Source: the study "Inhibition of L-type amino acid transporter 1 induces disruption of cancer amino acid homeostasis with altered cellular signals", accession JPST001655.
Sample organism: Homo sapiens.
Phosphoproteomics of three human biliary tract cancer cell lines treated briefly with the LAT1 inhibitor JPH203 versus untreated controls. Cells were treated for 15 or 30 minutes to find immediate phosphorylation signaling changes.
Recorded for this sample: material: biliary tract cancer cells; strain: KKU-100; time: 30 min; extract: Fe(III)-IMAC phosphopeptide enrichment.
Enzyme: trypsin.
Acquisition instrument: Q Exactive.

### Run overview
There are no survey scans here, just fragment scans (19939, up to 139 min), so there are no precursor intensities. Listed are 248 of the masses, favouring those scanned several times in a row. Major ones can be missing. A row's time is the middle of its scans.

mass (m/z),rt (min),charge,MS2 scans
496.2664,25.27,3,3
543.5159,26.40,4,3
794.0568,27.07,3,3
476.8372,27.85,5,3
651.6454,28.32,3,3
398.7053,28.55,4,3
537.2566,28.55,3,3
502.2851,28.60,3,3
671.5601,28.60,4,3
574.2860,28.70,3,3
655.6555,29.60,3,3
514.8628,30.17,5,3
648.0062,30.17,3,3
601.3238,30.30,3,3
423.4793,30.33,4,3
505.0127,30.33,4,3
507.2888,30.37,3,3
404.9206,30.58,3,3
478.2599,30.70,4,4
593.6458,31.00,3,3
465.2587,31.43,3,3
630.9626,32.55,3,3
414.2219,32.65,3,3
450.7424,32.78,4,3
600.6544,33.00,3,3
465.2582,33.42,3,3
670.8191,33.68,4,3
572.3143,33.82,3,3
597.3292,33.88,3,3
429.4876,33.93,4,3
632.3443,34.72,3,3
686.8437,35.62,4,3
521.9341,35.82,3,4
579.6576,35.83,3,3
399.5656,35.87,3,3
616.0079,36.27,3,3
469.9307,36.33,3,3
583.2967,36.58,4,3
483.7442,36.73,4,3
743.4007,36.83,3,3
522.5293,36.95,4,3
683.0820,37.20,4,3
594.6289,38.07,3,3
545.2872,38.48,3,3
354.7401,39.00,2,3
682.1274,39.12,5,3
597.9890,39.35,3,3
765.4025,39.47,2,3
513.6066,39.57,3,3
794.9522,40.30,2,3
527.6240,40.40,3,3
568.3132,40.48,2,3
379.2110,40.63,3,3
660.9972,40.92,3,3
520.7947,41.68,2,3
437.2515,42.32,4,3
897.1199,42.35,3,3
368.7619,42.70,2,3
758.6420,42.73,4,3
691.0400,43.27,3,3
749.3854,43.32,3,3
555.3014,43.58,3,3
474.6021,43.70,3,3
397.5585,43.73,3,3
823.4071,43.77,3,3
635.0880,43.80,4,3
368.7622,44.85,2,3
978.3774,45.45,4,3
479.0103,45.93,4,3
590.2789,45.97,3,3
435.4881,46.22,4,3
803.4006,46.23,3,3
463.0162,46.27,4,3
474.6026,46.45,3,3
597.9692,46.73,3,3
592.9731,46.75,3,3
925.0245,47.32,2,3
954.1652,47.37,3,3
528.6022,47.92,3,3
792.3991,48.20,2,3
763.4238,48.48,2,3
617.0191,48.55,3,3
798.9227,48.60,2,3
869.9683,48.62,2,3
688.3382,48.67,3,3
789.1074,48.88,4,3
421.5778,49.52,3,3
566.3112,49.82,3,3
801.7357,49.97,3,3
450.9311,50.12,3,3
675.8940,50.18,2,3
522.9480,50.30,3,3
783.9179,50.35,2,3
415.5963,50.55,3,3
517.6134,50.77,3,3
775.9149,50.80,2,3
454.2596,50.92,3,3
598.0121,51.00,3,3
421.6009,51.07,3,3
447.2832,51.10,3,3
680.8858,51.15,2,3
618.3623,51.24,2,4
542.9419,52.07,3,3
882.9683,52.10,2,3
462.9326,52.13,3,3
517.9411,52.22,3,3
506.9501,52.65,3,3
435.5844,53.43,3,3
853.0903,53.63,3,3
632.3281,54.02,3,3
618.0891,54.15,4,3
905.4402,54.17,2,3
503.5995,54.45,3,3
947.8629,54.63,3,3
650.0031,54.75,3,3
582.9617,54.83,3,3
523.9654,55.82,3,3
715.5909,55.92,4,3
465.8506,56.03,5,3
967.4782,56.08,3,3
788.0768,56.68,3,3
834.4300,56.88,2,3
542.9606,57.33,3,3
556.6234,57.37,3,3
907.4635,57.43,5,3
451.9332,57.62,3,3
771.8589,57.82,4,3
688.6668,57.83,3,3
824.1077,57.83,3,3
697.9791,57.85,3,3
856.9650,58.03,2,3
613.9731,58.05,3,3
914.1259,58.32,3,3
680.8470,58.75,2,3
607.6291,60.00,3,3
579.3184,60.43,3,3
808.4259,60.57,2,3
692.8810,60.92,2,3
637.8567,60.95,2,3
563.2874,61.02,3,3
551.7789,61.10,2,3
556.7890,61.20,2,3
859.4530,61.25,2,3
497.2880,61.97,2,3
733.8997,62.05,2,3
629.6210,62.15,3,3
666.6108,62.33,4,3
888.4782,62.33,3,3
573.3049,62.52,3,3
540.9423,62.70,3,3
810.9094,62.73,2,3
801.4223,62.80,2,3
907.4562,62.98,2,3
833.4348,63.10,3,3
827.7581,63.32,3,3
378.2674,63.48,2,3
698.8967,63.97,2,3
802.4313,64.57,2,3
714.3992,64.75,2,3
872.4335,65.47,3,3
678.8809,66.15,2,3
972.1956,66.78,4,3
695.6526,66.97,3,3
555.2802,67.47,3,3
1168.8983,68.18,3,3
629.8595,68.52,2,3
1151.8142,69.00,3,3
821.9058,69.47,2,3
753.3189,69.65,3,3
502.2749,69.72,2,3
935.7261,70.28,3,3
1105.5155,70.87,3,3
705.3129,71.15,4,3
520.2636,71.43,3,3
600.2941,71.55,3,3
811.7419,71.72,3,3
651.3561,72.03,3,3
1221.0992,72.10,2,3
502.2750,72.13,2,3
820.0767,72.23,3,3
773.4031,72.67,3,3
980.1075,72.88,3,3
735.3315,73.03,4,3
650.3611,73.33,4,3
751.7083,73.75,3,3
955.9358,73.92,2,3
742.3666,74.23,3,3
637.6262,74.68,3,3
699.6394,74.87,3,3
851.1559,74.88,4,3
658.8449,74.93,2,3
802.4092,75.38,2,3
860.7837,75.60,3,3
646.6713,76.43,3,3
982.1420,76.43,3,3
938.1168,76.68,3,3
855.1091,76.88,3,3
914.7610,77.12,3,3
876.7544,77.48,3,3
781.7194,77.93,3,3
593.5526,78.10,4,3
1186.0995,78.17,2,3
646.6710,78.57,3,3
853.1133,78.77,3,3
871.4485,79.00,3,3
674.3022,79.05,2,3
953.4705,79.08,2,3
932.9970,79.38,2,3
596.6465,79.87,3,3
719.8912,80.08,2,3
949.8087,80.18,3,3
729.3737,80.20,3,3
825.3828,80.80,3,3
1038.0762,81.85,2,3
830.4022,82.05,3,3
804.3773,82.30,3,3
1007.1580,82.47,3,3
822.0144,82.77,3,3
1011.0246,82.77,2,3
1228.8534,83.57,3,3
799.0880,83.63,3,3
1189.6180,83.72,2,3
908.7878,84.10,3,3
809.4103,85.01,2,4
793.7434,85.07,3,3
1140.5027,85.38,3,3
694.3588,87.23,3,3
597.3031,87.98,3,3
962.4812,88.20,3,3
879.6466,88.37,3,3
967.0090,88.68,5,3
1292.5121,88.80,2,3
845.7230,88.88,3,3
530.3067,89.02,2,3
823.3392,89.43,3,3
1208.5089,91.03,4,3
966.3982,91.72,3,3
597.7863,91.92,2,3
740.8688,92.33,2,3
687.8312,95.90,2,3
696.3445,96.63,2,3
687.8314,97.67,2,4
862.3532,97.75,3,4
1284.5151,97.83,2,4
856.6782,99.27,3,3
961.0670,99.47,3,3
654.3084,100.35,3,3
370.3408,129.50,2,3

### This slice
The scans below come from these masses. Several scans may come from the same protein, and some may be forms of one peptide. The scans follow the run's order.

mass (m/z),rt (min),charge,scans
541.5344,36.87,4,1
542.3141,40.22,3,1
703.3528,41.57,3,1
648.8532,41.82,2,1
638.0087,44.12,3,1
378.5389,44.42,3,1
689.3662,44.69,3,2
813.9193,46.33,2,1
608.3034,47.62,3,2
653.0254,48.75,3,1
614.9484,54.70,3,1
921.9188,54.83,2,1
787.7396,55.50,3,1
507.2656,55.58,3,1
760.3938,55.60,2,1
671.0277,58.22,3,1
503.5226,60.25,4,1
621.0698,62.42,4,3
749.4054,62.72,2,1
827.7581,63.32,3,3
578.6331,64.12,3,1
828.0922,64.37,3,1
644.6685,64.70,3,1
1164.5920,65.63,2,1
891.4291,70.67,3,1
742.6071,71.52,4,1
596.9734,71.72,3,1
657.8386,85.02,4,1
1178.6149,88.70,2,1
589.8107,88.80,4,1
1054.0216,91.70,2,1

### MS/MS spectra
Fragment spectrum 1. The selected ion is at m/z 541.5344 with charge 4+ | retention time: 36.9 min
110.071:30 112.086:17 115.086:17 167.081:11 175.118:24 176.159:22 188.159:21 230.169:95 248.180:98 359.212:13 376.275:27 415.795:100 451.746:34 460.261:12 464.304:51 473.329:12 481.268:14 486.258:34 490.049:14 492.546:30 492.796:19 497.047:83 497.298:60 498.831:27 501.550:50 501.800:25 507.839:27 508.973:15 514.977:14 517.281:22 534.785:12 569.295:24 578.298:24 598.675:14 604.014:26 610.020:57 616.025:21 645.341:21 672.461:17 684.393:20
Candidates, best first: {"(+229.16)-ETGQTRS(+79.97)PS(+79.97)PK(+229.16)K(+229.16)": "98%"}
Marked peaks:
m/z 112.086: imm R-NH3
m/z 230.169: whole tag
m/z 359.212: b1
m/z 376.275: y1
m/z 415.795: y3++
m/z 451.746: b6++
m/z 460.261: b2
m/z 486.258: b7-H3PO4++
m/z 498.831: y5-H3PO4++
m/z 517.281: b3
m/z 534.785: b8-H3PO4++
m/z 645.341: b4

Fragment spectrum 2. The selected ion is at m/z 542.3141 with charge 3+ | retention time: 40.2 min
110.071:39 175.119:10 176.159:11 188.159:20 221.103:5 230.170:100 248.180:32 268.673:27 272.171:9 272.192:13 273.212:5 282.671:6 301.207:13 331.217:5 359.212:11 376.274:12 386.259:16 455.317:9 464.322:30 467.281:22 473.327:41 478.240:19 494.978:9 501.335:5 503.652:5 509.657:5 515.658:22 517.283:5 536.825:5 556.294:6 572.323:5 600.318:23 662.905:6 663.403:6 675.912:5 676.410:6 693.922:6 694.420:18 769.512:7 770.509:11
Candidates, best first: {"(+229.16)-EGTT(+79.97)PK(+229.16)PK(+229.16)": "95%"}
Marked peaks:
m/z 230.170: whole tag
m/z 331.217: a1
m/z 359.212: b1
m/z 376.274: y1
m/z 455.317: y2-H2O
m/z 464.322: y4++
m/z 473.327: y2
m/z 509.657: prec-H3PO4+++
m/z 517.283: b3
m/z 600.318: b4-H3PO4

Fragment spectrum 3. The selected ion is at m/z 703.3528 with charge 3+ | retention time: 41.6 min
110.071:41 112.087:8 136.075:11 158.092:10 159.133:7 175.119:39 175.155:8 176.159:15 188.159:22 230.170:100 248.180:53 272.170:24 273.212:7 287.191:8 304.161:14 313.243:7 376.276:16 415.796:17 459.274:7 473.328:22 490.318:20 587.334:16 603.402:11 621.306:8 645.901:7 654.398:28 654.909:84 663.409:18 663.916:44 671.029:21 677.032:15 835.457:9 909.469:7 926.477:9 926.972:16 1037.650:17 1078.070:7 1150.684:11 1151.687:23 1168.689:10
Candidates, best first: {"(+229.16)-GTAQY(+79.97)SSQK(+229.16)SVEER": "40%", "(+229.16)-GTAQYS(+79.97)SQK(+229.16)SVEER": "20%", "(+229.16)-GTAQYSS(+79.97)QK(+229.16)SVEER": "15%", "(+229.16)-GTAQYSSQK(+229.16)S(+79.97)VEER": "15%"}
Too few site-determining ions to place the modification firmly.
Marked peaks under the best match:
m/z 112.087: imm R-NH3
m/z 136.075: imm Y
m/z 158.092: y1-NH3
m/z 175.119: y1
m/z 230.170: whole tag
m/z 287.191: b1
m/z 304.161: y2
m/z 459.274: b3
m/z 587.334: b4

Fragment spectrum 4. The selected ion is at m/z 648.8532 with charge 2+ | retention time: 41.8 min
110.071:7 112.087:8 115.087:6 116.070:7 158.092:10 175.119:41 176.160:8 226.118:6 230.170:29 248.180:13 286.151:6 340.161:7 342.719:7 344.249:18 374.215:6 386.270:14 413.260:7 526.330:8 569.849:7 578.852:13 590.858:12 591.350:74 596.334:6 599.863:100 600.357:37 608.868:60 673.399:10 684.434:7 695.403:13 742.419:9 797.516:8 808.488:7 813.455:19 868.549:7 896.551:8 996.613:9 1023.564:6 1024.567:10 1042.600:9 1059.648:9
Candidates, best first: {"(+229.16)-RAS(+79.97)SVLAQR": "95%"}
Marked peaks:
m/z 112.087: imm R-NH3
m/z 158.092: y1-NH3
m/z 175.119: y1
m/z 230.170: whole tag
m/z 286.151: y2-NH3
m/z 374.215: y3
m/z 386.270: b1
m/z 413.260: b6-H3PO4++
m/z 526.330: b3-H3PO4
m/z 599.863: prec-H3PO4++
m/z 673.399: y6
m/z 742.419: y7-H3PO4
m/z 813.455: y8-H3PO4
m/z 896.551: b7-H3PO4

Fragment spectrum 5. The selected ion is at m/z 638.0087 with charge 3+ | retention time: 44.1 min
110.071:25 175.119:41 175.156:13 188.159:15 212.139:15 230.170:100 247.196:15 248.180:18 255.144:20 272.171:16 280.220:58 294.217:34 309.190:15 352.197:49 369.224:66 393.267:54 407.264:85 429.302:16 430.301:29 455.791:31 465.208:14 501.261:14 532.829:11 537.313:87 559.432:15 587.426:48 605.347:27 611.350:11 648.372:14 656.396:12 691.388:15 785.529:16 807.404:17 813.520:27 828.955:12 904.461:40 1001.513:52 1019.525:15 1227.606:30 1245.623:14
Candidates, best first: {"(+229.16)-K(+229.16)PEPPGSGS(+79.97)PAPPR": "90%", "(+229.16)-K(+229.16)PEPPGS(+79.97)GSPAPPR": "10%"}
Too few site-determining ions to place the modification firmly.
Marked peaks under the best match:
m/z 175.119: y1
m/z 230.170: whole tag
m/z 255.144: y2-NH3
m/z 272.171: y2
m/z 294.217: b1++
m/z 352.197: y3-NH3
m/z 369.224: y3
m/z 407.264: b3++
m/z 455.791: b4++
m/z 501.261: y11-H3PO4++
m/z 532.829: b6++
m/z 537.313: y5
m/z 559.432: a1
m/z 587.426: b1
m/z 605.347: prec-H3PO4+++
m/z 785.529: a3
m/z 807.404: y9-H3PO4
m/z 813.520: b3
m/z 904.461: y10-H3PO4
m/z 1001.513: y11-H3PO4
m/z 1227.606: y13-H3PO4

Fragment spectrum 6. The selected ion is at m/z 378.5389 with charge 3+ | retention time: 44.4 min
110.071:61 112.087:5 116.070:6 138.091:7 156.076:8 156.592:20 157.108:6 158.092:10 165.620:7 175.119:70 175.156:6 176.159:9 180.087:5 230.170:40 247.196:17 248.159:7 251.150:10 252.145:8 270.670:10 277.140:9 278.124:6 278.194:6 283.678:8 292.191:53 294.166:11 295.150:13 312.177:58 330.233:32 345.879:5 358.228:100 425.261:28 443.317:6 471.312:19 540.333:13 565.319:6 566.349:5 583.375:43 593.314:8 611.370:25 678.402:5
Candidates, best first: {"(+229.16)-QLS(+79.97)ALHR": "99%"}
Marked peaks:
m/z 110.071: imm H
m/z 112.087: imm R-NH3
m/z 156.592: y2++
m/z 157.108: y1-H2O
m/z 158.092: y1-NH3
m/z 175.119: y1
m/z 230.170: whole tag
m/z 251.150: LH internal
m/z 294.166: y2-H2O
m/z 295.150: y2-NH3
m/z 312.177: y2
m/z 330.233: a1
m/z 345.879: prec-H3PO4+++
m/z 358.228: b1
m/z 425.261: y3
m/z 443.317: a2
m/z 471.312: b2
m/z 540.333: b3-H3PO4
m/z 565.319: y5-H3PO4
m/z 611.370: b4-H3PO4
m/z 678.402: y6-H3PO4

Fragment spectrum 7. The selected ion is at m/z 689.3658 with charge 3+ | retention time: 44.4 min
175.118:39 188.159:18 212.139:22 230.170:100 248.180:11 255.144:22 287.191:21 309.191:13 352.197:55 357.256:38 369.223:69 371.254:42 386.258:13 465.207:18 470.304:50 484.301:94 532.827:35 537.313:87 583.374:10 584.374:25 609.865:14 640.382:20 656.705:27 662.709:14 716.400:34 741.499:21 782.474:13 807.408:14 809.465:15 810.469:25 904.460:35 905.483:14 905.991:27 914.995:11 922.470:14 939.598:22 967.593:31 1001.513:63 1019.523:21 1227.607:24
Relative to scan 5, the neutral mass is about 154.07 Da heavier. The peaks in common include that scan's y1, y3 and y5. Moved by the same mass, divided by the ion's charge: that scan's b1 to 741.499 (b3 here), b1++ to 371.254 (b3++ here), b3 to 967.593 (b5 here), b3++ to 484.301 (b5++ here), b4++ to 532.827 (b6++ here).
Candidates, best first: {"(+229.16)-GPK(+229.16)PEPPGSGS(+79.97)PAPPR": "90%", "(+229.16)-GPK(+229.16)PEPPGS(+79.97)GSPAPPR": "5%"}
Too few site-determining ions to place the modification firmly.
Marked peaks under the best match:
m/z 175.118: y1
m/z 230.170: whole tag
m/z 255.144: y2-NH3
m/z 287.191: b1
m/z 352.197: y3-NH3
m/z 369.223: y3
m/z 371.254: b3++
m/z 484.301: b5++
m/z 532.827: b6++
m/z 537.313: y5
m/z 609.865: b8++
m/z 656.705: prec-H3PO4+++
m/z 716.400: b11-H3PO4++
m/z 741.499: b3
m/z 807.408: y9-H3PO4
m/z 904.460: y10-H3PO4
m/z 939.598: a5
m/z 967.593: b5
m/z 1001.513: y11-H3PO4
m/z 1227.607: y13-H3PO4

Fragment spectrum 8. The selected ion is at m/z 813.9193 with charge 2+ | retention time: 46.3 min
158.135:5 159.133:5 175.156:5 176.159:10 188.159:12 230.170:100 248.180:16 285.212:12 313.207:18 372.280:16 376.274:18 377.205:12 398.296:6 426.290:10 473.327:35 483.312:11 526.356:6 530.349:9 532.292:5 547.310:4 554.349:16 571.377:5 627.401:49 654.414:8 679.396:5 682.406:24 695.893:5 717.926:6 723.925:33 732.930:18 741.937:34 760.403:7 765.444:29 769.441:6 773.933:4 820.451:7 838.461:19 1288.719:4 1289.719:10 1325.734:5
Candidates, best first: {"(+229.16)-M(+15.99)IGAQSS(+79.97)PGPK(+229.16)": "85%", "(+229.16)-M(+15.99)IGAQS(+79.97)SPGPK(+229.16)": "15%"}
Too few site-determining ions to place the modification firmly.
Marked peaks under the best match:
m/z 230.170: whole tag
m/z 376.274: y1
m/z 377.205: b1
m/z 426.290: b2-CH4SO
m/z 473.327: y2
m/z 483.312: b3-CH4SO
m/z 530.349: y3
m/z 547.310: b3
m/z 554.349: b4-CH4SO
m/z 627.401: y4
m/z 682.406: b5-CH4SO
m/z 769.441: b6-CH4SO

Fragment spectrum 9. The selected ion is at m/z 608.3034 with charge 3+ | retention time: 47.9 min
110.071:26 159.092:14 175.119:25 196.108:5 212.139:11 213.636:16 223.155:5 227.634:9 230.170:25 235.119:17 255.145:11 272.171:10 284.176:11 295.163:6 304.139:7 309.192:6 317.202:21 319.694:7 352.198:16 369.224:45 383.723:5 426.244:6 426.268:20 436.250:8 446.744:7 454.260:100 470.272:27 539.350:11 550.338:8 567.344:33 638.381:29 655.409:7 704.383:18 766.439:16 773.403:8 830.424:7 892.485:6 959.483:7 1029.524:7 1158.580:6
Candidates, best first: {"(+229.16)-SHIAQWS(+79.97)PHTPPR": "99%"}
Marked peaks:
m/z 110.071: imm H
m/z 159.092: imm W
m/z 175.119: y1
m/z 227.634: b2++
m/z 230.170: whole tag
m/z 235.119: PH internal
m/z 255.145: y2-NH3
m/z 272.171: y2
m/z 284.176: b3++
m/z 295.163: y5-H2O++
m/z 317.202: b1
m/z 319.694: b4++
m/z 352.198: y3-NH3
m/z 369.224: y3
m/z 383.723: b5++
m/z 426.268: a2
m/z 436.250: b2-H2O
m/z 454.260: b2
m/z 470.272: y4
m/z 539.350: a3
m/z 567.344: b3
m/z 638.381: b4
m/z 704.383: y6
m/z 766.439: b5
m/z 773.403: y7-H3PO4
m/z 959.483: y8-H3PO4
m/z 1158.580: y10-H3PO4

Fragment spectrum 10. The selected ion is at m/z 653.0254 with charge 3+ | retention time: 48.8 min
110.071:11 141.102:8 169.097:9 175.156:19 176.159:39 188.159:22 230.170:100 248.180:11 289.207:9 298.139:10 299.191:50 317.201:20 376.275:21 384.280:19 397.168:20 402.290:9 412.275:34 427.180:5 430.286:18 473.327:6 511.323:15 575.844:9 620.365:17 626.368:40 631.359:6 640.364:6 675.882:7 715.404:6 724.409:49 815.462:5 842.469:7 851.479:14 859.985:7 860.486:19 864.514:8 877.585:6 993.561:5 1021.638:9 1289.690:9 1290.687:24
Candidates, best first: {"(+229.16)-S(+79.97)LPAEEGSSGK(+229.16)K(+229.16)": "99%"}
Marked peaks:
m/z 230.170: whole tag
m/z 298.139: PAE internal
m/z 376.275: y1
m/z 397.168: b1
m/z 412.275: b2-H3PO4
m/z 427.180: PAEE internal
m/z 511.323: y6++
m/z 575.844: y7++
m/z 620.365: prec-H3PO4+++
m/z 631.359: y8-H2O++
m/z 640.364: y8++
m/z 675.882: y9++
m/z 715.404: y10-H2O++
m/z 724.409: y10++
m/z 877.585: y4
m/z 1021.638: y6

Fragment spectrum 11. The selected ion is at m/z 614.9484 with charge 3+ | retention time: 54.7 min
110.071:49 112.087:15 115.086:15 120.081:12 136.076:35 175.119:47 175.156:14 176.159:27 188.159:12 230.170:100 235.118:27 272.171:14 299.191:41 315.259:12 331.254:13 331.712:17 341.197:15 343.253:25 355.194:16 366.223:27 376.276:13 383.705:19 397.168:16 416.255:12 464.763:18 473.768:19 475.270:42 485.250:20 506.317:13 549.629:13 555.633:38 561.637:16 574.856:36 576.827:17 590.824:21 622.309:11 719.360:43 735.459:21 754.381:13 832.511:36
Candidates, best first: {"(+229.16)-IYRS(+79.97)QS(+79.97)PHYFR": "99%"}
Marked peaks:
m/z 110.071: imm H
m/z 112.087: imm R-NH3
m/z 120.081: imm F
m/z 136.076: imm Y
m/z 175.119: y1
m/z 230.170: whole tag
m/z 315.259: a1
m/z 331.712: b3++
m/z 343.253: b1
m/z 366.223: b4-H3PO4++
m/z 485.250: y3
m/z 506.317: b2
m/z 622.309: y4
m/z 719.360: y5

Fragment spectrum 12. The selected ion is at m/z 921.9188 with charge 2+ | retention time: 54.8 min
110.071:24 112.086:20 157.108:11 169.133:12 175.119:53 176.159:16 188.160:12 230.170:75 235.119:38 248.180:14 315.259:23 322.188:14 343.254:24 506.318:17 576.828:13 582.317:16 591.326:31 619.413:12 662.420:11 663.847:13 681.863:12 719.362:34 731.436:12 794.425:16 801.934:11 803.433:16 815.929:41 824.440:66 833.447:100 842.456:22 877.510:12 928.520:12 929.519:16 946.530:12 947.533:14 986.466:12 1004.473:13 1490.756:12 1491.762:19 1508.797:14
Same neutral mass as scan 11, in a different charge state and at about the same time. A modification may sit on another residue here, which would move the fragments between the two sites. Recurring here: that scan's b1, b2 and y1.
Candidates, best first: {"(+229.16)-IYRSQS(+79.97)PHY(+79.97)FR": "80%", "(+229.16)-IYRS(+79.97)QS(+79.97)PHYFR": "15%"}
Too few site-determining ions to place the modification firmly.
Marked peaks under the best match:
m/z 110.071: imm H
m/z 112.086: imm R-NH3
m/z 157.108: y1-H2O
m/z 175.119: y1
m/z 230.170: whole tag
m/z 315.259: a1
m/z 322.188: y2
m/z 343.254: b1
m/z 506.318: b2
m/z 662.420: b3
m/z 731.436: b4-H2O
m/z 877.510: b5
m/z 946.530: b6-H3PO4

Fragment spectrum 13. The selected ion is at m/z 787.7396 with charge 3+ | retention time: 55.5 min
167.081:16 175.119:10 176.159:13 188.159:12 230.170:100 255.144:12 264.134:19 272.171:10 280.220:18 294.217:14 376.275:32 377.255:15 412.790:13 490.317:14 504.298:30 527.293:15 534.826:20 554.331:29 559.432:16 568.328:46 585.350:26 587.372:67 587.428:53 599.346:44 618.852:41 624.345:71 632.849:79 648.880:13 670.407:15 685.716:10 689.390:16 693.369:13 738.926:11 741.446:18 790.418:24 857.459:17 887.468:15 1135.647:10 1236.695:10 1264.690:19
Candidates, best first: {"(+229.16)-K(+229.16)PS(+79.97)VSEEVQAT(+79.97)PNK(+229.16)": "90%", "(+229.16)-K(+229.16)PSVS(+79.97)EEVQAT(+79.97)PNK(+229.16)": "10%"}
Too few site-determining ions to place the modification firmly.
Marked peaks under the best match:
m/z 230.170: whole tag
m/z 294.217: b1++
m/z 376.275: y1
m/z 377.255: b3-H3PO4++
m/z 490.317: y2
m/z 534.826: b6-H3PO4++
m/z 559.432: a1
m/z 587.372: y3
m/z 587.428: b1
m/z 599.346: b7-H3PO4++
m/z 648.880: b8-H3PO4++
m/z 670.407: y4-H3PO4
m/z 741.446: y5-H3PO4
m/z 887.468: b12-H3PO4++

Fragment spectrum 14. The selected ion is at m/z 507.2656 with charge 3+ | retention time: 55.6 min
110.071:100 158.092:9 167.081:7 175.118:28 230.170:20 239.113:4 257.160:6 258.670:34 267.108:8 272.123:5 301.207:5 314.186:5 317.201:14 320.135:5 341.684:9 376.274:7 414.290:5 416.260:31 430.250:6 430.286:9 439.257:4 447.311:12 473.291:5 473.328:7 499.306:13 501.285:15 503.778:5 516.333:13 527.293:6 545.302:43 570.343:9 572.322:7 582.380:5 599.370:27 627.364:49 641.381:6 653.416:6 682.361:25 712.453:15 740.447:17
Candidates, best first: {"(+229.16)-SLS(+79.97)QIHEAAVR": "99%"}
Marked peaks:
m/z 110.071: imm H
m/z 158.092: y1-NH3
m/z 175.118: y1
m/z 230.170: whole tag
m/z 239.113: HE-CO internal
m/z 257.160: y2-NH3
m/z 267.108: HE internal
m/z 272.123: EAA internal
m/z 317.201: b1
m/z 341.684: y6++
m/z 416.260: y4
m/z 430.286: b2
m/z 439.257: b6-H3PO4++
m/z 499.306: b3-H3PO4
m/z 503.778: b7-H3PO4++
m/z 527.293: y5-H2O
m/z 545.302: y5
m/z 627.364: b4-H3PO4
m/z 682.361: y6
m/z 740.447: b5-H3PO4

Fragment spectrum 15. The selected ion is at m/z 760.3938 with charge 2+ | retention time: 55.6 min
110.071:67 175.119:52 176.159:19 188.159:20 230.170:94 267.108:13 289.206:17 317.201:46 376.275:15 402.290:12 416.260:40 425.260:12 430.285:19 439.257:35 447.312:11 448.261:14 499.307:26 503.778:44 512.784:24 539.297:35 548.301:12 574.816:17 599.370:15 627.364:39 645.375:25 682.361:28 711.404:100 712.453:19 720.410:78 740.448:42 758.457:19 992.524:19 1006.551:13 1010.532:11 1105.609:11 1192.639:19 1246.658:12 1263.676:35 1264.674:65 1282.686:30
The same neutral mass as scan 14, at another charge and at about the same time. Shared peaks include that scan's b1, b2, y1, y4 and y6.
Candidates, best first: {"(+229.16)-SLS(+79.97)QIHEAAVR": "99%"}
Marked peaks:
m/z 110.071: imm H
m/z 175.119: y1
m/z 230.170: whole tag
m/z 267.108: HE internal
m/z 289.206: a1
m/z 317.201: b1
m/z 402.290: a2
m/z 416.260: y4
m/z 430.285: b2
m/z 439.257: b6-H3PO4++
m/z 499.307: b3-H3PO4
m/z 503.778: b7-H3PO4++
m/z 539.297: b8-H3PO4++
m/z 574.816: b9-H3PO4++
m/z 627.364: b4-H3PO4
m/z 682.361: y6
m/z 711.404: prec-H3PO4++
m/z 740.448: b5-H3PO4
m/z 992.524: y9-H3PO4
m/z 1006.551: b7-H3PO4
m/z 1105.609: y10-H3PO4

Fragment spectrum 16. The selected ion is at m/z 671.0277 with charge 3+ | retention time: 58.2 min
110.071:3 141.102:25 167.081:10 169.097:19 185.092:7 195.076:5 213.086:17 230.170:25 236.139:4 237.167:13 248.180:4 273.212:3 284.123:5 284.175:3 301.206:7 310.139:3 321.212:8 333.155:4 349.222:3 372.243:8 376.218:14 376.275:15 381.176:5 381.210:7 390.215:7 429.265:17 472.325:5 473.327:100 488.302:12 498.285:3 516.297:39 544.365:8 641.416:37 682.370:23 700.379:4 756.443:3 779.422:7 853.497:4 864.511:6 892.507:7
Candidates, best first: {"(+229.16)-AAGSPS(+79.97)PLPAPDPAPK(+229.16)": "99%"}
Marked peaks:
m/z 141.102: PA-CO internal
m/z 167.081: SP-H2O internal
m/z 169.097: PA internal
m/z 185.092: SP internal
m/z 213.086: PD internal
m/z 230.170: whole tag
m/z 237.167: y2++
m/z 273.212: a1
m/z 284.123: APD internal
m/z 301.206: b1
m/z 310.139: PDP internal
m/z 321.212: y4++
m/z 372.243: b2
m/z 376.275: y1
m/z 381.176: PAPD internal
m/z 429.265: b3
m/z 473.327: y2
m/z 488.302: a4
m/z 498.285: b4-H2O
m/z 516.297: b4
m/z 544.365: y3
m/z 641.416: y4
m/z 682.370: b6-H3PO4
m/z 756.443: y5
m/z 779.422: b7-H3PO4
m/z 853.497: y6
m/z 892.507: b8-H3PO4

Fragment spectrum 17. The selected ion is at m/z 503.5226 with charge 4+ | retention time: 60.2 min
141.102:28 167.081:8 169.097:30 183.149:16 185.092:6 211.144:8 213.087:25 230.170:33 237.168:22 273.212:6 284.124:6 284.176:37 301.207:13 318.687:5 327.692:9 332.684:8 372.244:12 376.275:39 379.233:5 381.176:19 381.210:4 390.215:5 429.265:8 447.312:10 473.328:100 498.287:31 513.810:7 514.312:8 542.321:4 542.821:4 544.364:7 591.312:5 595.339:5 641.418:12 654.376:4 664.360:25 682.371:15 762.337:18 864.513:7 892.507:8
The same neutral mass as scan 16, at another charge, but 2 min later. A modification may sit on another residue here, which would move the fragments between the two sites. The peaks in common include that scan's b1, b2, b3, y1, y2, y2++, y3 and y4.
Candidates, best first: {"(+229.16)-AAGS(+79.97)PSPLPAPDPAPK(+229.16)": "95%"}
Marked peaks:
m/z 141.102: PA-CO internal
m/z 167.081: PS-H2O internal
m/z 169.097: PA internal
m/z 183.149: PL-CO internal
m/z 185.092: PS internal
m/z 211.144: PL internal
m/z 213.087: PD internal
m/z 230.170: whole tag
m/z 237.168: y2++
m/z 273.212: a1
m/z 284.124: APD internal
m/z 301.207: b1
m/z 372.244: b2
m/z 376.275: y1
m/z 379.233: PLPA internal
m/z 381.176: PAPD internal
m/z 429.265: b3
m/z 473.328: y2
m/z 498.287: b4-H3PO4
m/z 544.364: y3
m/z 591.312: PLPAPD internal
m/z 595.339: b5-H3PO4
m/z 641.418: y4
m/z 682.371: b6-H3PO4
m/z 762.337: b6-H2O
m/z 892.507: b8-H3PO4

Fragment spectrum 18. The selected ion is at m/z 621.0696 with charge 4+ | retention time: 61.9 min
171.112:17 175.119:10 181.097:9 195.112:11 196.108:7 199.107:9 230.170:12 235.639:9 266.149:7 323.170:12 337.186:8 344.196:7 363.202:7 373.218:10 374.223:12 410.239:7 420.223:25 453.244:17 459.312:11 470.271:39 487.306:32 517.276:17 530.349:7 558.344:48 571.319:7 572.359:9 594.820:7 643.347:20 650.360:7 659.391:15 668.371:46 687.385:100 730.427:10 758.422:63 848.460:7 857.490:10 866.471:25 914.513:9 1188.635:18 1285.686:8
Candidates, best first: {"(+229.16)-GSLAEAVGSPPPAAT(+79.97)PTPTPPTR": "95%"}
Marked peaks:
m/z 171.112: AV internal
m/z 175.119: y1
m/z 181.097: PT-H2O internal
m/z 195.112: PP internal
m/z 199.107: PT internal
m/z 230.170: whole tag
m/z 235.639: y4++
m/z 266.149: PPA internal
m/z 337.186: PPAA internal
m/z 363.202: PPPA internal
m/z 373.218: y3
m/z 374.223: b2
m/z 453.244: y4-NH3
m/z 459.312: a3
m/z 470.271: y4
m/z 487.306: b3
m/z 530.349: a4
m/z 558.344: b4
m/z 571.319: y5
m/z 594.820: y12-H3PO4++
m/z 643.347: y13-H3PO4++
m/z 650.360: y6-H2O
m/z 659.391: a5
m/z 668.371: y6
m/z 687.385: b5
m/z 730.427: a6
m/z 758.422: b6
m/z 848.460: y8-H2O
m/z 857.490: b7
m/z 866.471: y8
m/z 914.513: b8
m/z 1188.635: y12-H3PO4
m/z 1285.686: y13-H3PO4

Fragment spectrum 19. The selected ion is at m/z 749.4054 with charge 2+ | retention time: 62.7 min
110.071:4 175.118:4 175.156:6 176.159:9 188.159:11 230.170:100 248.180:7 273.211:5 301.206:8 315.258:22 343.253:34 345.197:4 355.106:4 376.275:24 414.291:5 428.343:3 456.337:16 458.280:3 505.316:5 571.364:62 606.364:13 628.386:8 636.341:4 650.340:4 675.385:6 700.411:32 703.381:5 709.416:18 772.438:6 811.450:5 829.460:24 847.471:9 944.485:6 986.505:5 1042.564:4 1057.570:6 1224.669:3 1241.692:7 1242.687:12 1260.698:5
Candidates, best first: {"(+229.16)-LLDGPS(+79.97)TEK(+229.16)": "98%"}
Marked peaks:
m/z 230.170: whole tag
m/z 315.258: a1
m/z 343.253: b1
m/z 376.275: y1
m/z 428.343: a2
m/z 456.337: b2
m/z 505.316: y2
m/z 571.364: b3
m/z 606.364: y3
m/z 628.386: b4
m/z 675.385: y4-H3PO4
m/z 700.411: prec-H3PO4++
m/z 772.438: y5-H3PO4
m/z 829.460: y6-H3PO4
m/z 944.485: y7-H3PO4
m/z 1057.570: y8-H3PO4

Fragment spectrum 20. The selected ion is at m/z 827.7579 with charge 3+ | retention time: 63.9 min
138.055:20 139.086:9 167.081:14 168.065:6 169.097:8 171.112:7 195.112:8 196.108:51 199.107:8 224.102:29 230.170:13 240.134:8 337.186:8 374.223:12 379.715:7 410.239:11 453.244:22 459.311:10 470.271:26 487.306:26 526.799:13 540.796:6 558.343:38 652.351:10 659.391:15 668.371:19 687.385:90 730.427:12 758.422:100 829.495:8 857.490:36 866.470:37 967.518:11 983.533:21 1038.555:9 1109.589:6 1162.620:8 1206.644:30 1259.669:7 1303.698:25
The same neutral mass as scan 18, in a different charge state, but 2 min later. A modification may sit on another residue here, which would move the fragments between the two sites. Shared peaks include scan 18's b3, b4, b5, b6, b7, y4, y6 and y8.
Candidates, best first: {"(+229.16)-GSLAEAVGS(+79.97)PPPAATPTPTPPTR": "99%"}
Marked peaks:
m/z 169.097: PA internal
m/z 171.112: AV internal
m/z 195.112: PP internal
m/z 199.107: TP internal
m/z 230.170: whole tag
m/z 240.134: PAA internal
m/z 337.186: PPAA internal
m/z 374.223: b2
m/z 453.244: y4-NH3
m/z 459.311: a3
m/z 470.271: y4
m/z 487.306: b3
m/z 558.343: b4
m/z 652.351: y13++
m/z 659.391: a5
m/z 668.371: y6
m/z 687.385: b5
m/z 730.427: a6
m/z 758.422: b6
m/z 829.495: a7
m/z 857.490: b7
m/z 866.470: y8
m/z 967.518: y9
m/z 983.533: b9-H3PO4
m/z 1038.555: y10
m/z 1109.589: y11
m/z 1206.644: y12
m/z 1303.698: y13

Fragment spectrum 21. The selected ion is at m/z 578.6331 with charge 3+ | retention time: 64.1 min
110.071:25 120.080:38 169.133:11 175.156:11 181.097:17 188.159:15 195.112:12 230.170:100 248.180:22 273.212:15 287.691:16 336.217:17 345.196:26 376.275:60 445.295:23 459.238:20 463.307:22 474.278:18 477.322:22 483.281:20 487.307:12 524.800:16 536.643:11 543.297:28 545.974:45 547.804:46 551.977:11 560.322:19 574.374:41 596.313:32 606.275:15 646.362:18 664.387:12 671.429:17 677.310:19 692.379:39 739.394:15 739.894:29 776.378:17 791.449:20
Candidates, best first: not identified

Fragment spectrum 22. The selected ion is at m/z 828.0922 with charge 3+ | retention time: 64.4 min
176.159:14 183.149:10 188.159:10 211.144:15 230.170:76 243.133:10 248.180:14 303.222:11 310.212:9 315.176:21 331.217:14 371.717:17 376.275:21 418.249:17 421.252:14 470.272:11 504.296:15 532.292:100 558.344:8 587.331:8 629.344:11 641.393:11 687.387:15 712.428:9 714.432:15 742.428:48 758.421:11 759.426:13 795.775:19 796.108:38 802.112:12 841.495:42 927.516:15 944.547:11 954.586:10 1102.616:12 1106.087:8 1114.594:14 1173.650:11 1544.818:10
Candidates, best first: {"(+229.16)-TVQETRGTFY(+79.97)TTRQQK(+229.16)": "30%", "(+229.16)-GSLAEAVGSPPPAATPTPT(+79.97)PPTR picked at isotope +1": "15%", "(+229.16)-GSLAEAVGS(+79.97)PPPAATPTPTPPTR picked at isotope +1": "15%", "(+229.16)-GSLAEAVGSPPPAATPT(+79.97)PTPPTR picked at isotope +1": "5%"}
Marked peaks under the best match:
m/z 230.170: whole tag
m/z 303.222: a1
m/z 331.217: b1
m/z 376.275: y1
m/z 558.344: b3
m/z 687.387: b4
m/z 927.516: b6-NH3
m/z 944.547: b6
m/z 1102.616: b8

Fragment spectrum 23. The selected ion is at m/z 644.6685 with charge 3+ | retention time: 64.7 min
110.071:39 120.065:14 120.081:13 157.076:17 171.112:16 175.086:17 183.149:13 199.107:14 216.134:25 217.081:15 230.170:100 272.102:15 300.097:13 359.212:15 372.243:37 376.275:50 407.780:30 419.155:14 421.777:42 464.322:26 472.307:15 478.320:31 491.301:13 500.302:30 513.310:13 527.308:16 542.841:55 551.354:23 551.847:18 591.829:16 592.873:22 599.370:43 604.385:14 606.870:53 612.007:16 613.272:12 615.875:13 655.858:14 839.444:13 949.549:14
Candidates, best first: {"(+229.16)-ES(+79.97)SVDRPTFLDK(+229.16)": "60%", "(+229.16)-ESS(+79.97)VDRPTFLDK(+229.16)": "30%"}
Too few site-determining ions to place the modification firmly.
Marked peaks under the best match:
m/z 120.081: imm F
m/z 230.170: whole tag
m/z 359.212: b1
m/z 376.275: y1
m/z 491.301: y2
m/z 604.385: y3
m/z 612.007: prec-H3PO4+++
m/z 949.549: y6

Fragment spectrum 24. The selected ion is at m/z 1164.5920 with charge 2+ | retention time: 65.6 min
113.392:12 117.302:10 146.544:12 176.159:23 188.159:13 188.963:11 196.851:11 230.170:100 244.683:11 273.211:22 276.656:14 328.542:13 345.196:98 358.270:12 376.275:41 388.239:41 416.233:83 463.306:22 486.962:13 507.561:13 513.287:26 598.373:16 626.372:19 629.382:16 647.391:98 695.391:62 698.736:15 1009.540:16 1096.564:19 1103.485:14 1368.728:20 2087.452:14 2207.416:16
Candidates, best first: {"(+229.16)-DAPIS(+79.97)PASIASSSSTPSSK(+229.16)": "95%"}
Marked peaks:
m/z 230.170: whole tag
m/z 345.196: b1
m/z 376.275: y1
m/z 388.239: a2
m/z 416.233: b2
m/z 463.306: y2
m/z 513.287: b3
m/z 598.373: a4
m/z 626.372: b4
m/z 629.382: y4-H2O
m/z 647.391: y4
m/z 695.391: b5-H3PO4
m/z 1009.540: y8
m/z 1096.564: y9

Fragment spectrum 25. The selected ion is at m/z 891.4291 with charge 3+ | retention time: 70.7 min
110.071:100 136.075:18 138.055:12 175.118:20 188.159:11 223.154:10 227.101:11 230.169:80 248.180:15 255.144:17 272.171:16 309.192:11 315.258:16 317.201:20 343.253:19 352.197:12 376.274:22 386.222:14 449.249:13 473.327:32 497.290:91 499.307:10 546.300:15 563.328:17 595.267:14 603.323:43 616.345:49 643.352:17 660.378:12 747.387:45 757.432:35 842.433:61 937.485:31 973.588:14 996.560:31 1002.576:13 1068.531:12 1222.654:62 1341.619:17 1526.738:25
Candidates, best first: no confident match

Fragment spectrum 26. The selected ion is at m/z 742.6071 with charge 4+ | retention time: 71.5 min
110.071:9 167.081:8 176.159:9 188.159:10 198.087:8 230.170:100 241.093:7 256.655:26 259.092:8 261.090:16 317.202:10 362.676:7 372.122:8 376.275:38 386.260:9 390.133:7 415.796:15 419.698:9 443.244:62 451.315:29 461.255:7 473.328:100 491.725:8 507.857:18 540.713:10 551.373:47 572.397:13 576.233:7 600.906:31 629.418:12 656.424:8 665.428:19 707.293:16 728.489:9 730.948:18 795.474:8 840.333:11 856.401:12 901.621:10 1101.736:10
Candidates, best first: {"(+229.16)-SGS(+79.97)PSDNS(+79.97)GAEEMEVSLAK(+229.16)PK(+229.16)": "75%", "(+229.16)-SGSPS(+79.97)DNS(+79.97)GAEEMEVSLAK(+229.16)PK(+229.16)": "20%"}
Too few site-determining ions to place the modification firmly.
Marked peaks under the best match:
m/z 230.170: whole tag
m/z 259.092: EE internal
m/z 261.090: EM internal
m/z 317.202: b1
m/z 372.122: EEM-H2O internal
m/z 376.275: y1
m/z 390.133: EEM internal
m/z 415.796: y3++
m/z 443.244: b3-H3PO4
m/z 451.315: y4++
m/z 473.328: y2
m/z 507.857: y5++
m/z 551.373: y6++
m/z 600.906: y7++
m/z 629.418: SLAK(+229.16) internal
m/z 656.424: y8-H2O++
m/z 665.428: y8++
m/z 707.293: b5-H2O
m/z 730.948: y9++
m/z 795.474: y10++
m/z 840.333: b6
m/z 856.401: b7-H3PO4
m/z 901.621: y4
m/z 1101.736: y6

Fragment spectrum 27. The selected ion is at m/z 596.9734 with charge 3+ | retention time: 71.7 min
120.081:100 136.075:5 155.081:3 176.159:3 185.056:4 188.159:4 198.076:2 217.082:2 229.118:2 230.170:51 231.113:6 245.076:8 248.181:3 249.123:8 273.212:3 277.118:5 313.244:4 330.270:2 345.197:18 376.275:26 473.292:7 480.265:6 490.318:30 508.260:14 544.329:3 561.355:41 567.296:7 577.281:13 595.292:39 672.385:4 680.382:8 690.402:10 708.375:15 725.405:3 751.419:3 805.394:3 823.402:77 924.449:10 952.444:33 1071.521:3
Candidates, best first: {"(+229.16)-DYSLDEFEANK(+229.16)": "99%"}
Marked peaks:
m/z 120.081: imm F
m/z 136.075: imm Y
m/z 217.082: DE-CO internal
m/z 229.118: LD internal
m/z 230.170: whole tag
m/z 245.076: DE internal
m/z 249.123: EF-CO internal
m/z 277.118: EF internal
m/z 345.197: b1
m/z 376.275: y1
m/z 473.292: y2-NH3
m/z 480.265: a2
m/z 490.318: y2
m/z 508.260: b2
m/z 544.329: y3-NH3
m/z 561.355: y3
m/z 567.296: a3
m/z 577.281: b3-H2O
m/z 595.292: b3
m/z 672.385: y4-H2O
m/z 680.382: a4
m/z 690.402: y4
m/z 708.375: b4
m/z 805.394: b5-H2O
m/z 823.402: b5
m/z 924.449: a6
m/z 952.444: b6

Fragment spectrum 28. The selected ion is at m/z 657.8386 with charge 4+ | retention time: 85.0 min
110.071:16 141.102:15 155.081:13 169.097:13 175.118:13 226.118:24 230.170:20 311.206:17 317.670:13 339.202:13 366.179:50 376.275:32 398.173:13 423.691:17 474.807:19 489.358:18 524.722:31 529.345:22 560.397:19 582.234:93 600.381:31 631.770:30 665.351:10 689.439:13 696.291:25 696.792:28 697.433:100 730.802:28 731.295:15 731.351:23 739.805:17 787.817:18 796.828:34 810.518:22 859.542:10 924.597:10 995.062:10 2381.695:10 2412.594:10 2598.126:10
Candidates, best first: {"(+229.16)-DRDN(+0.98)DSDDVESNLLLPAGIALR": "98%"}
Marked peaks:
m/z 141.102: PA-CO internal
m/z 169.097: PA internal
m/z 175.118: y1
m/z 226.118: PAG internal
m/z 230.170: whole tag
m/z 339.202: LPAG internal
m/z 366.179: b4++
m/z 423.691: b5++
m/z 524.722: b7++
m/z 529.345: y5
m/z 582.234: b8++
m/z 600.381: y6
m/z 631.770: b9++
m/z 696.291: b10++
m/z 696.792: b10++ iso1
m/z 697.433: y7
m/z 730.802: b11-H2O++
m/z 731.295: b11-NH3++
m/z 731.351: b4
m/z 739.805: b11++
m/z 787.817: b12-H2O++
m/z 796.828: b12++
m/z 810.518: y8

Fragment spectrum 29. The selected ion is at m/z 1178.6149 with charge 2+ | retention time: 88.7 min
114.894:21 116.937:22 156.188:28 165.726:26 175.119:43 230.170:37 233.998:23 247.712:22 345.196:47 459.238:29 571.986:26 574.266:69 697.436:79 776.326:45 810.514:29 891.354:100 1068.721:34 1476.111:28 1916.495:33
Compared with scan 28, this peptide measures about 272.11 Da lighter. The peaks in common include scan 28's y1, y7 and y8. Moved by the same mass: that scan's b4 to 459.238 (b2 here).
Candidates, best first: {"(+229.16)-DNDSDDVESNLLLPAGIALR": "90%"}
Marked peaks:
m/z 175.119: y1
m/z 230.170: whole tag
m/z 345.196: b1
m/z 459.238: b2
m/z 574.266: b3
m/z 697.436: y7
m/z 776.326: b5
m/z 810.514: y8
m/z 891.354: b6

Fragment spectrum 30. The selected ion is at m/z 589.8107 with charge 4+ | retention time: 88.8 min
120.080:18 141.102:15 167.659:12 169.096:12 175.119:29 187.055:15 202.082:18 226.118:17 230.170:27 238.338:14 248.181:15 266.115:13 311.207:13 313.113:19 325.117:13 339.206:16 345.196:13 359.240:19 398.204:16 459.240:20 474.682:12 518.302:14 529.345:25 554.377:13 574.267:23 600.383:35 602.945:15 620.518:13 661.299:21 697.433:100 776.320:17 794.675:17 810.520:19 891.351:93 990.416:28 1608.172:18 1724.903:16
Same neutral mass as scan 29, in a different charge state and at about the same time. The peaks in common include scan 29's b1, b2, b3, b5, b6, y1, y7 and y8.
Candidates, best first: {"(+229.16)-DNDSDDVESNLLLPAGIALR": "99%"}
Marked peaks:
m/z 141.102: PA-CO internal
m/z 169.096: PA internal
m/z 175.119: y1
m/z 202.082: SN internal
m/z 226.118: PAG internal
m/z 230.170: whole tag
m/z 345.196: b1
m/z 359.240: y3
m/z 459.240: b2
m/z 529.345: y5
m/z 574.267: b3
m/z 600.383: y6
m/z 661.299: b4
m/z 697.433: y7
m/z 776.320: b5
m/z 810.520: y8
m/z 891.351: b6
m/z 990.416: b7

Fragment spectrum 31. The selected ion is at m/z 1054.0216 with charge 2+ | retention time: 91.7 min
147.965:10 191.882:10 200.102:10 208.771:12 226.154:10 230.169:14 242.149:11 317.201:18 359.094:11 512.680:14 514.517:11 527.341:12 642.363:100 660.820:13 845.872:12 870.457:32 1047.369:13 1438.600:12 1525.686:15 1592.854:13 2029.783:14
Candidates, best first: unknown

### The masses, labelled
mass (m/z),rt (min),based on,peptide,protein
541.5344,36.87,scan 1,(+229.16)-ETGQTRS(+79.97)PS(+79.97)PK(+229.16)K(+229.16),CWC25
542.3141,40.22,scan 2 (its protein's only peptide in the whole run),(+229.16)-EGTT(+79.97)PK(+229.16)PK(+229.16),RPL37 (rests on one peptide)
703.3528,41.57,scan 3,(+229.16)-GTAQY(+79.97)SSQK(+229.16)SVEER (site uncertain),PKP2
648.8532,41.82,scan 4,(+229.16)-RAS(+79.97)SVLAQR,EI24
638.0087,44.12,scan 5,(+229.16)-K(+229.16)PEPPGSGS(+79.97)PAPPR (site uncertain),GPATCH8
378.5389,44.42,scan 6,(+229.16)-QLS(+79.97)ALHR,RPL15
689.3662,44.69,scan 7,(+229.16)-GPK(+229.16)PEPPGSGS(+79.97)PAPPR (site uncertain),GPATCH8
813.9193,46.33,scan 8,(+229.16)-M(+15.99)IGAQSS(+79.97)PGPK(+229.16) (site uncertain),TRIO
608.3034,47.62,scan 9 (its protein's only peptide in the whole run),(+229.16)-SHIAQWS(+79.97)PHTPPR,IL6ST (rests on one peptide)
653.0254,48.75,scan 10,(+229.16)-S(+79.97)LPAEEGSSGK(+229.16)K(+229.16),GPATCH8
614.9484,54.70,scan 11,(+229.16)-IYRS(+79.97)QS(+79.97)PHYFR,GPATCH8
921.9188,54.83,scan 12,(+229.16)-IYRSQS(+79.97)PHY(+79.97)FR (site uncertain),GPATCH8
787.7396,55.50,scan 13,(+229.16)-K(+229.16)PS(+79.97)VSEEVQAT(+79.97)PNK(+229.16) (site uncertain),GPATCH8
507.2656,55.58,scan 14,(+229.16)-SLS(+79.97)QIHEAAVR,MYOF
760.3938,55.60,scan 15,(+229.16)-SLS(+79.97)QIHEAAVR,MYOF
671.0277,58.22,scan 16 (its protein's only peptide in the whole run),(+229.16)-AAGSPS(+79.97)PLPAPDPAPK(+229.16),ASPSCR1 (rests on one peptide)
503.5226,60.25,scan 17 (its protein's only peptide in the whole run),(+229.16)-AAGS(+79.97)PSPLPAPDPAPK(+229.16),ASPSCR1 (rests on one peptide)
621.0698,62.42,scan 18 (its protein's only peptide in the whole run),(+229.16)-GSLAEAVGSPPPAAT(+79.97)PTPTPPTR,EPN1 (rests on one peptide)
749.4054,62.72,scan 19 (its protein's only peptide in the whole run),(+229.16)-LLDGPS(+79.97)TEK(+229.16),TCEA1 (rests on one peptide)
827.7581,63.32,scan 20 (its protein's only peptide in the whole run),(+229.16)-GSLAEAVGS(+79.97)PPPAATPTPTPPTR,EPN1 (rests on one peptide)
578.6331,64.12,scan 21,not assigned,-
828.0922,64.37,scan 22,(+229.16)-TVQETRGTFY(+79.97)TTRQQK(+229.16) (only a guess),-
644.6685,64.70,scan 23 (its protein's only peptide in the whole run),(+229.16)-ES(+79.97)SVDRPTFLDK(+229.16) (site uncertain),TNRC6C (rests on one peptide)
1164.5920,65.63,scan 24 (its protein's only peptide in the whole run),(+229.16)-DAPIS(+79.97)PASIASSSSTPSSK(+229.16),TLE4 (rests on one peptide)
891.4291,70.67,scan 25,not assigned,-
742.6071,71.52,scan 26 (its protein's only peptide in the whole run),(+229.16)-SGS(+79.97)PSDNS(+79.97)GAEEMEVSLAK(+229.16)PK(+229.16) (site uncertain),AKT1 (rests on one peptide)
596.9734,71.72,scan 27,(+229.16)-DYSLDEFEANK(+229.16),MYOF
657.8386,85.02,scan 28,(+229.16)-DRDN(+0.98)DSDDVESNLLLPAGIALR,MYOF
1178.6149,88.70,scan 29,(+229.16)-DNDSDDVESNLLLPAGIALR,MYOF
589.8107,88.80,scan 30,(+229.16)-DNDSDDVESNLLLPAGIALR,MYOF
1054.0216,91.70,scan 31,not assigned,-

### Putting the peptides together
- Scans 5, 7, 10, 11, 12 and 13: 5 peptides of G patch domain-containing protein 8 (GPATCH8, Q9UKJ3). These scans cover residues 730-745, 758-769, 1030-1040 and 1105-1118 of its 1502 residues.
- Scans 14, 15, 27, 28, 29 and 30: 4 peptides of Myoferlin (MYOF, Q9NZM1). These scans cover residues 335-356, 729-739 and 1704-1714 of its 2061 residues.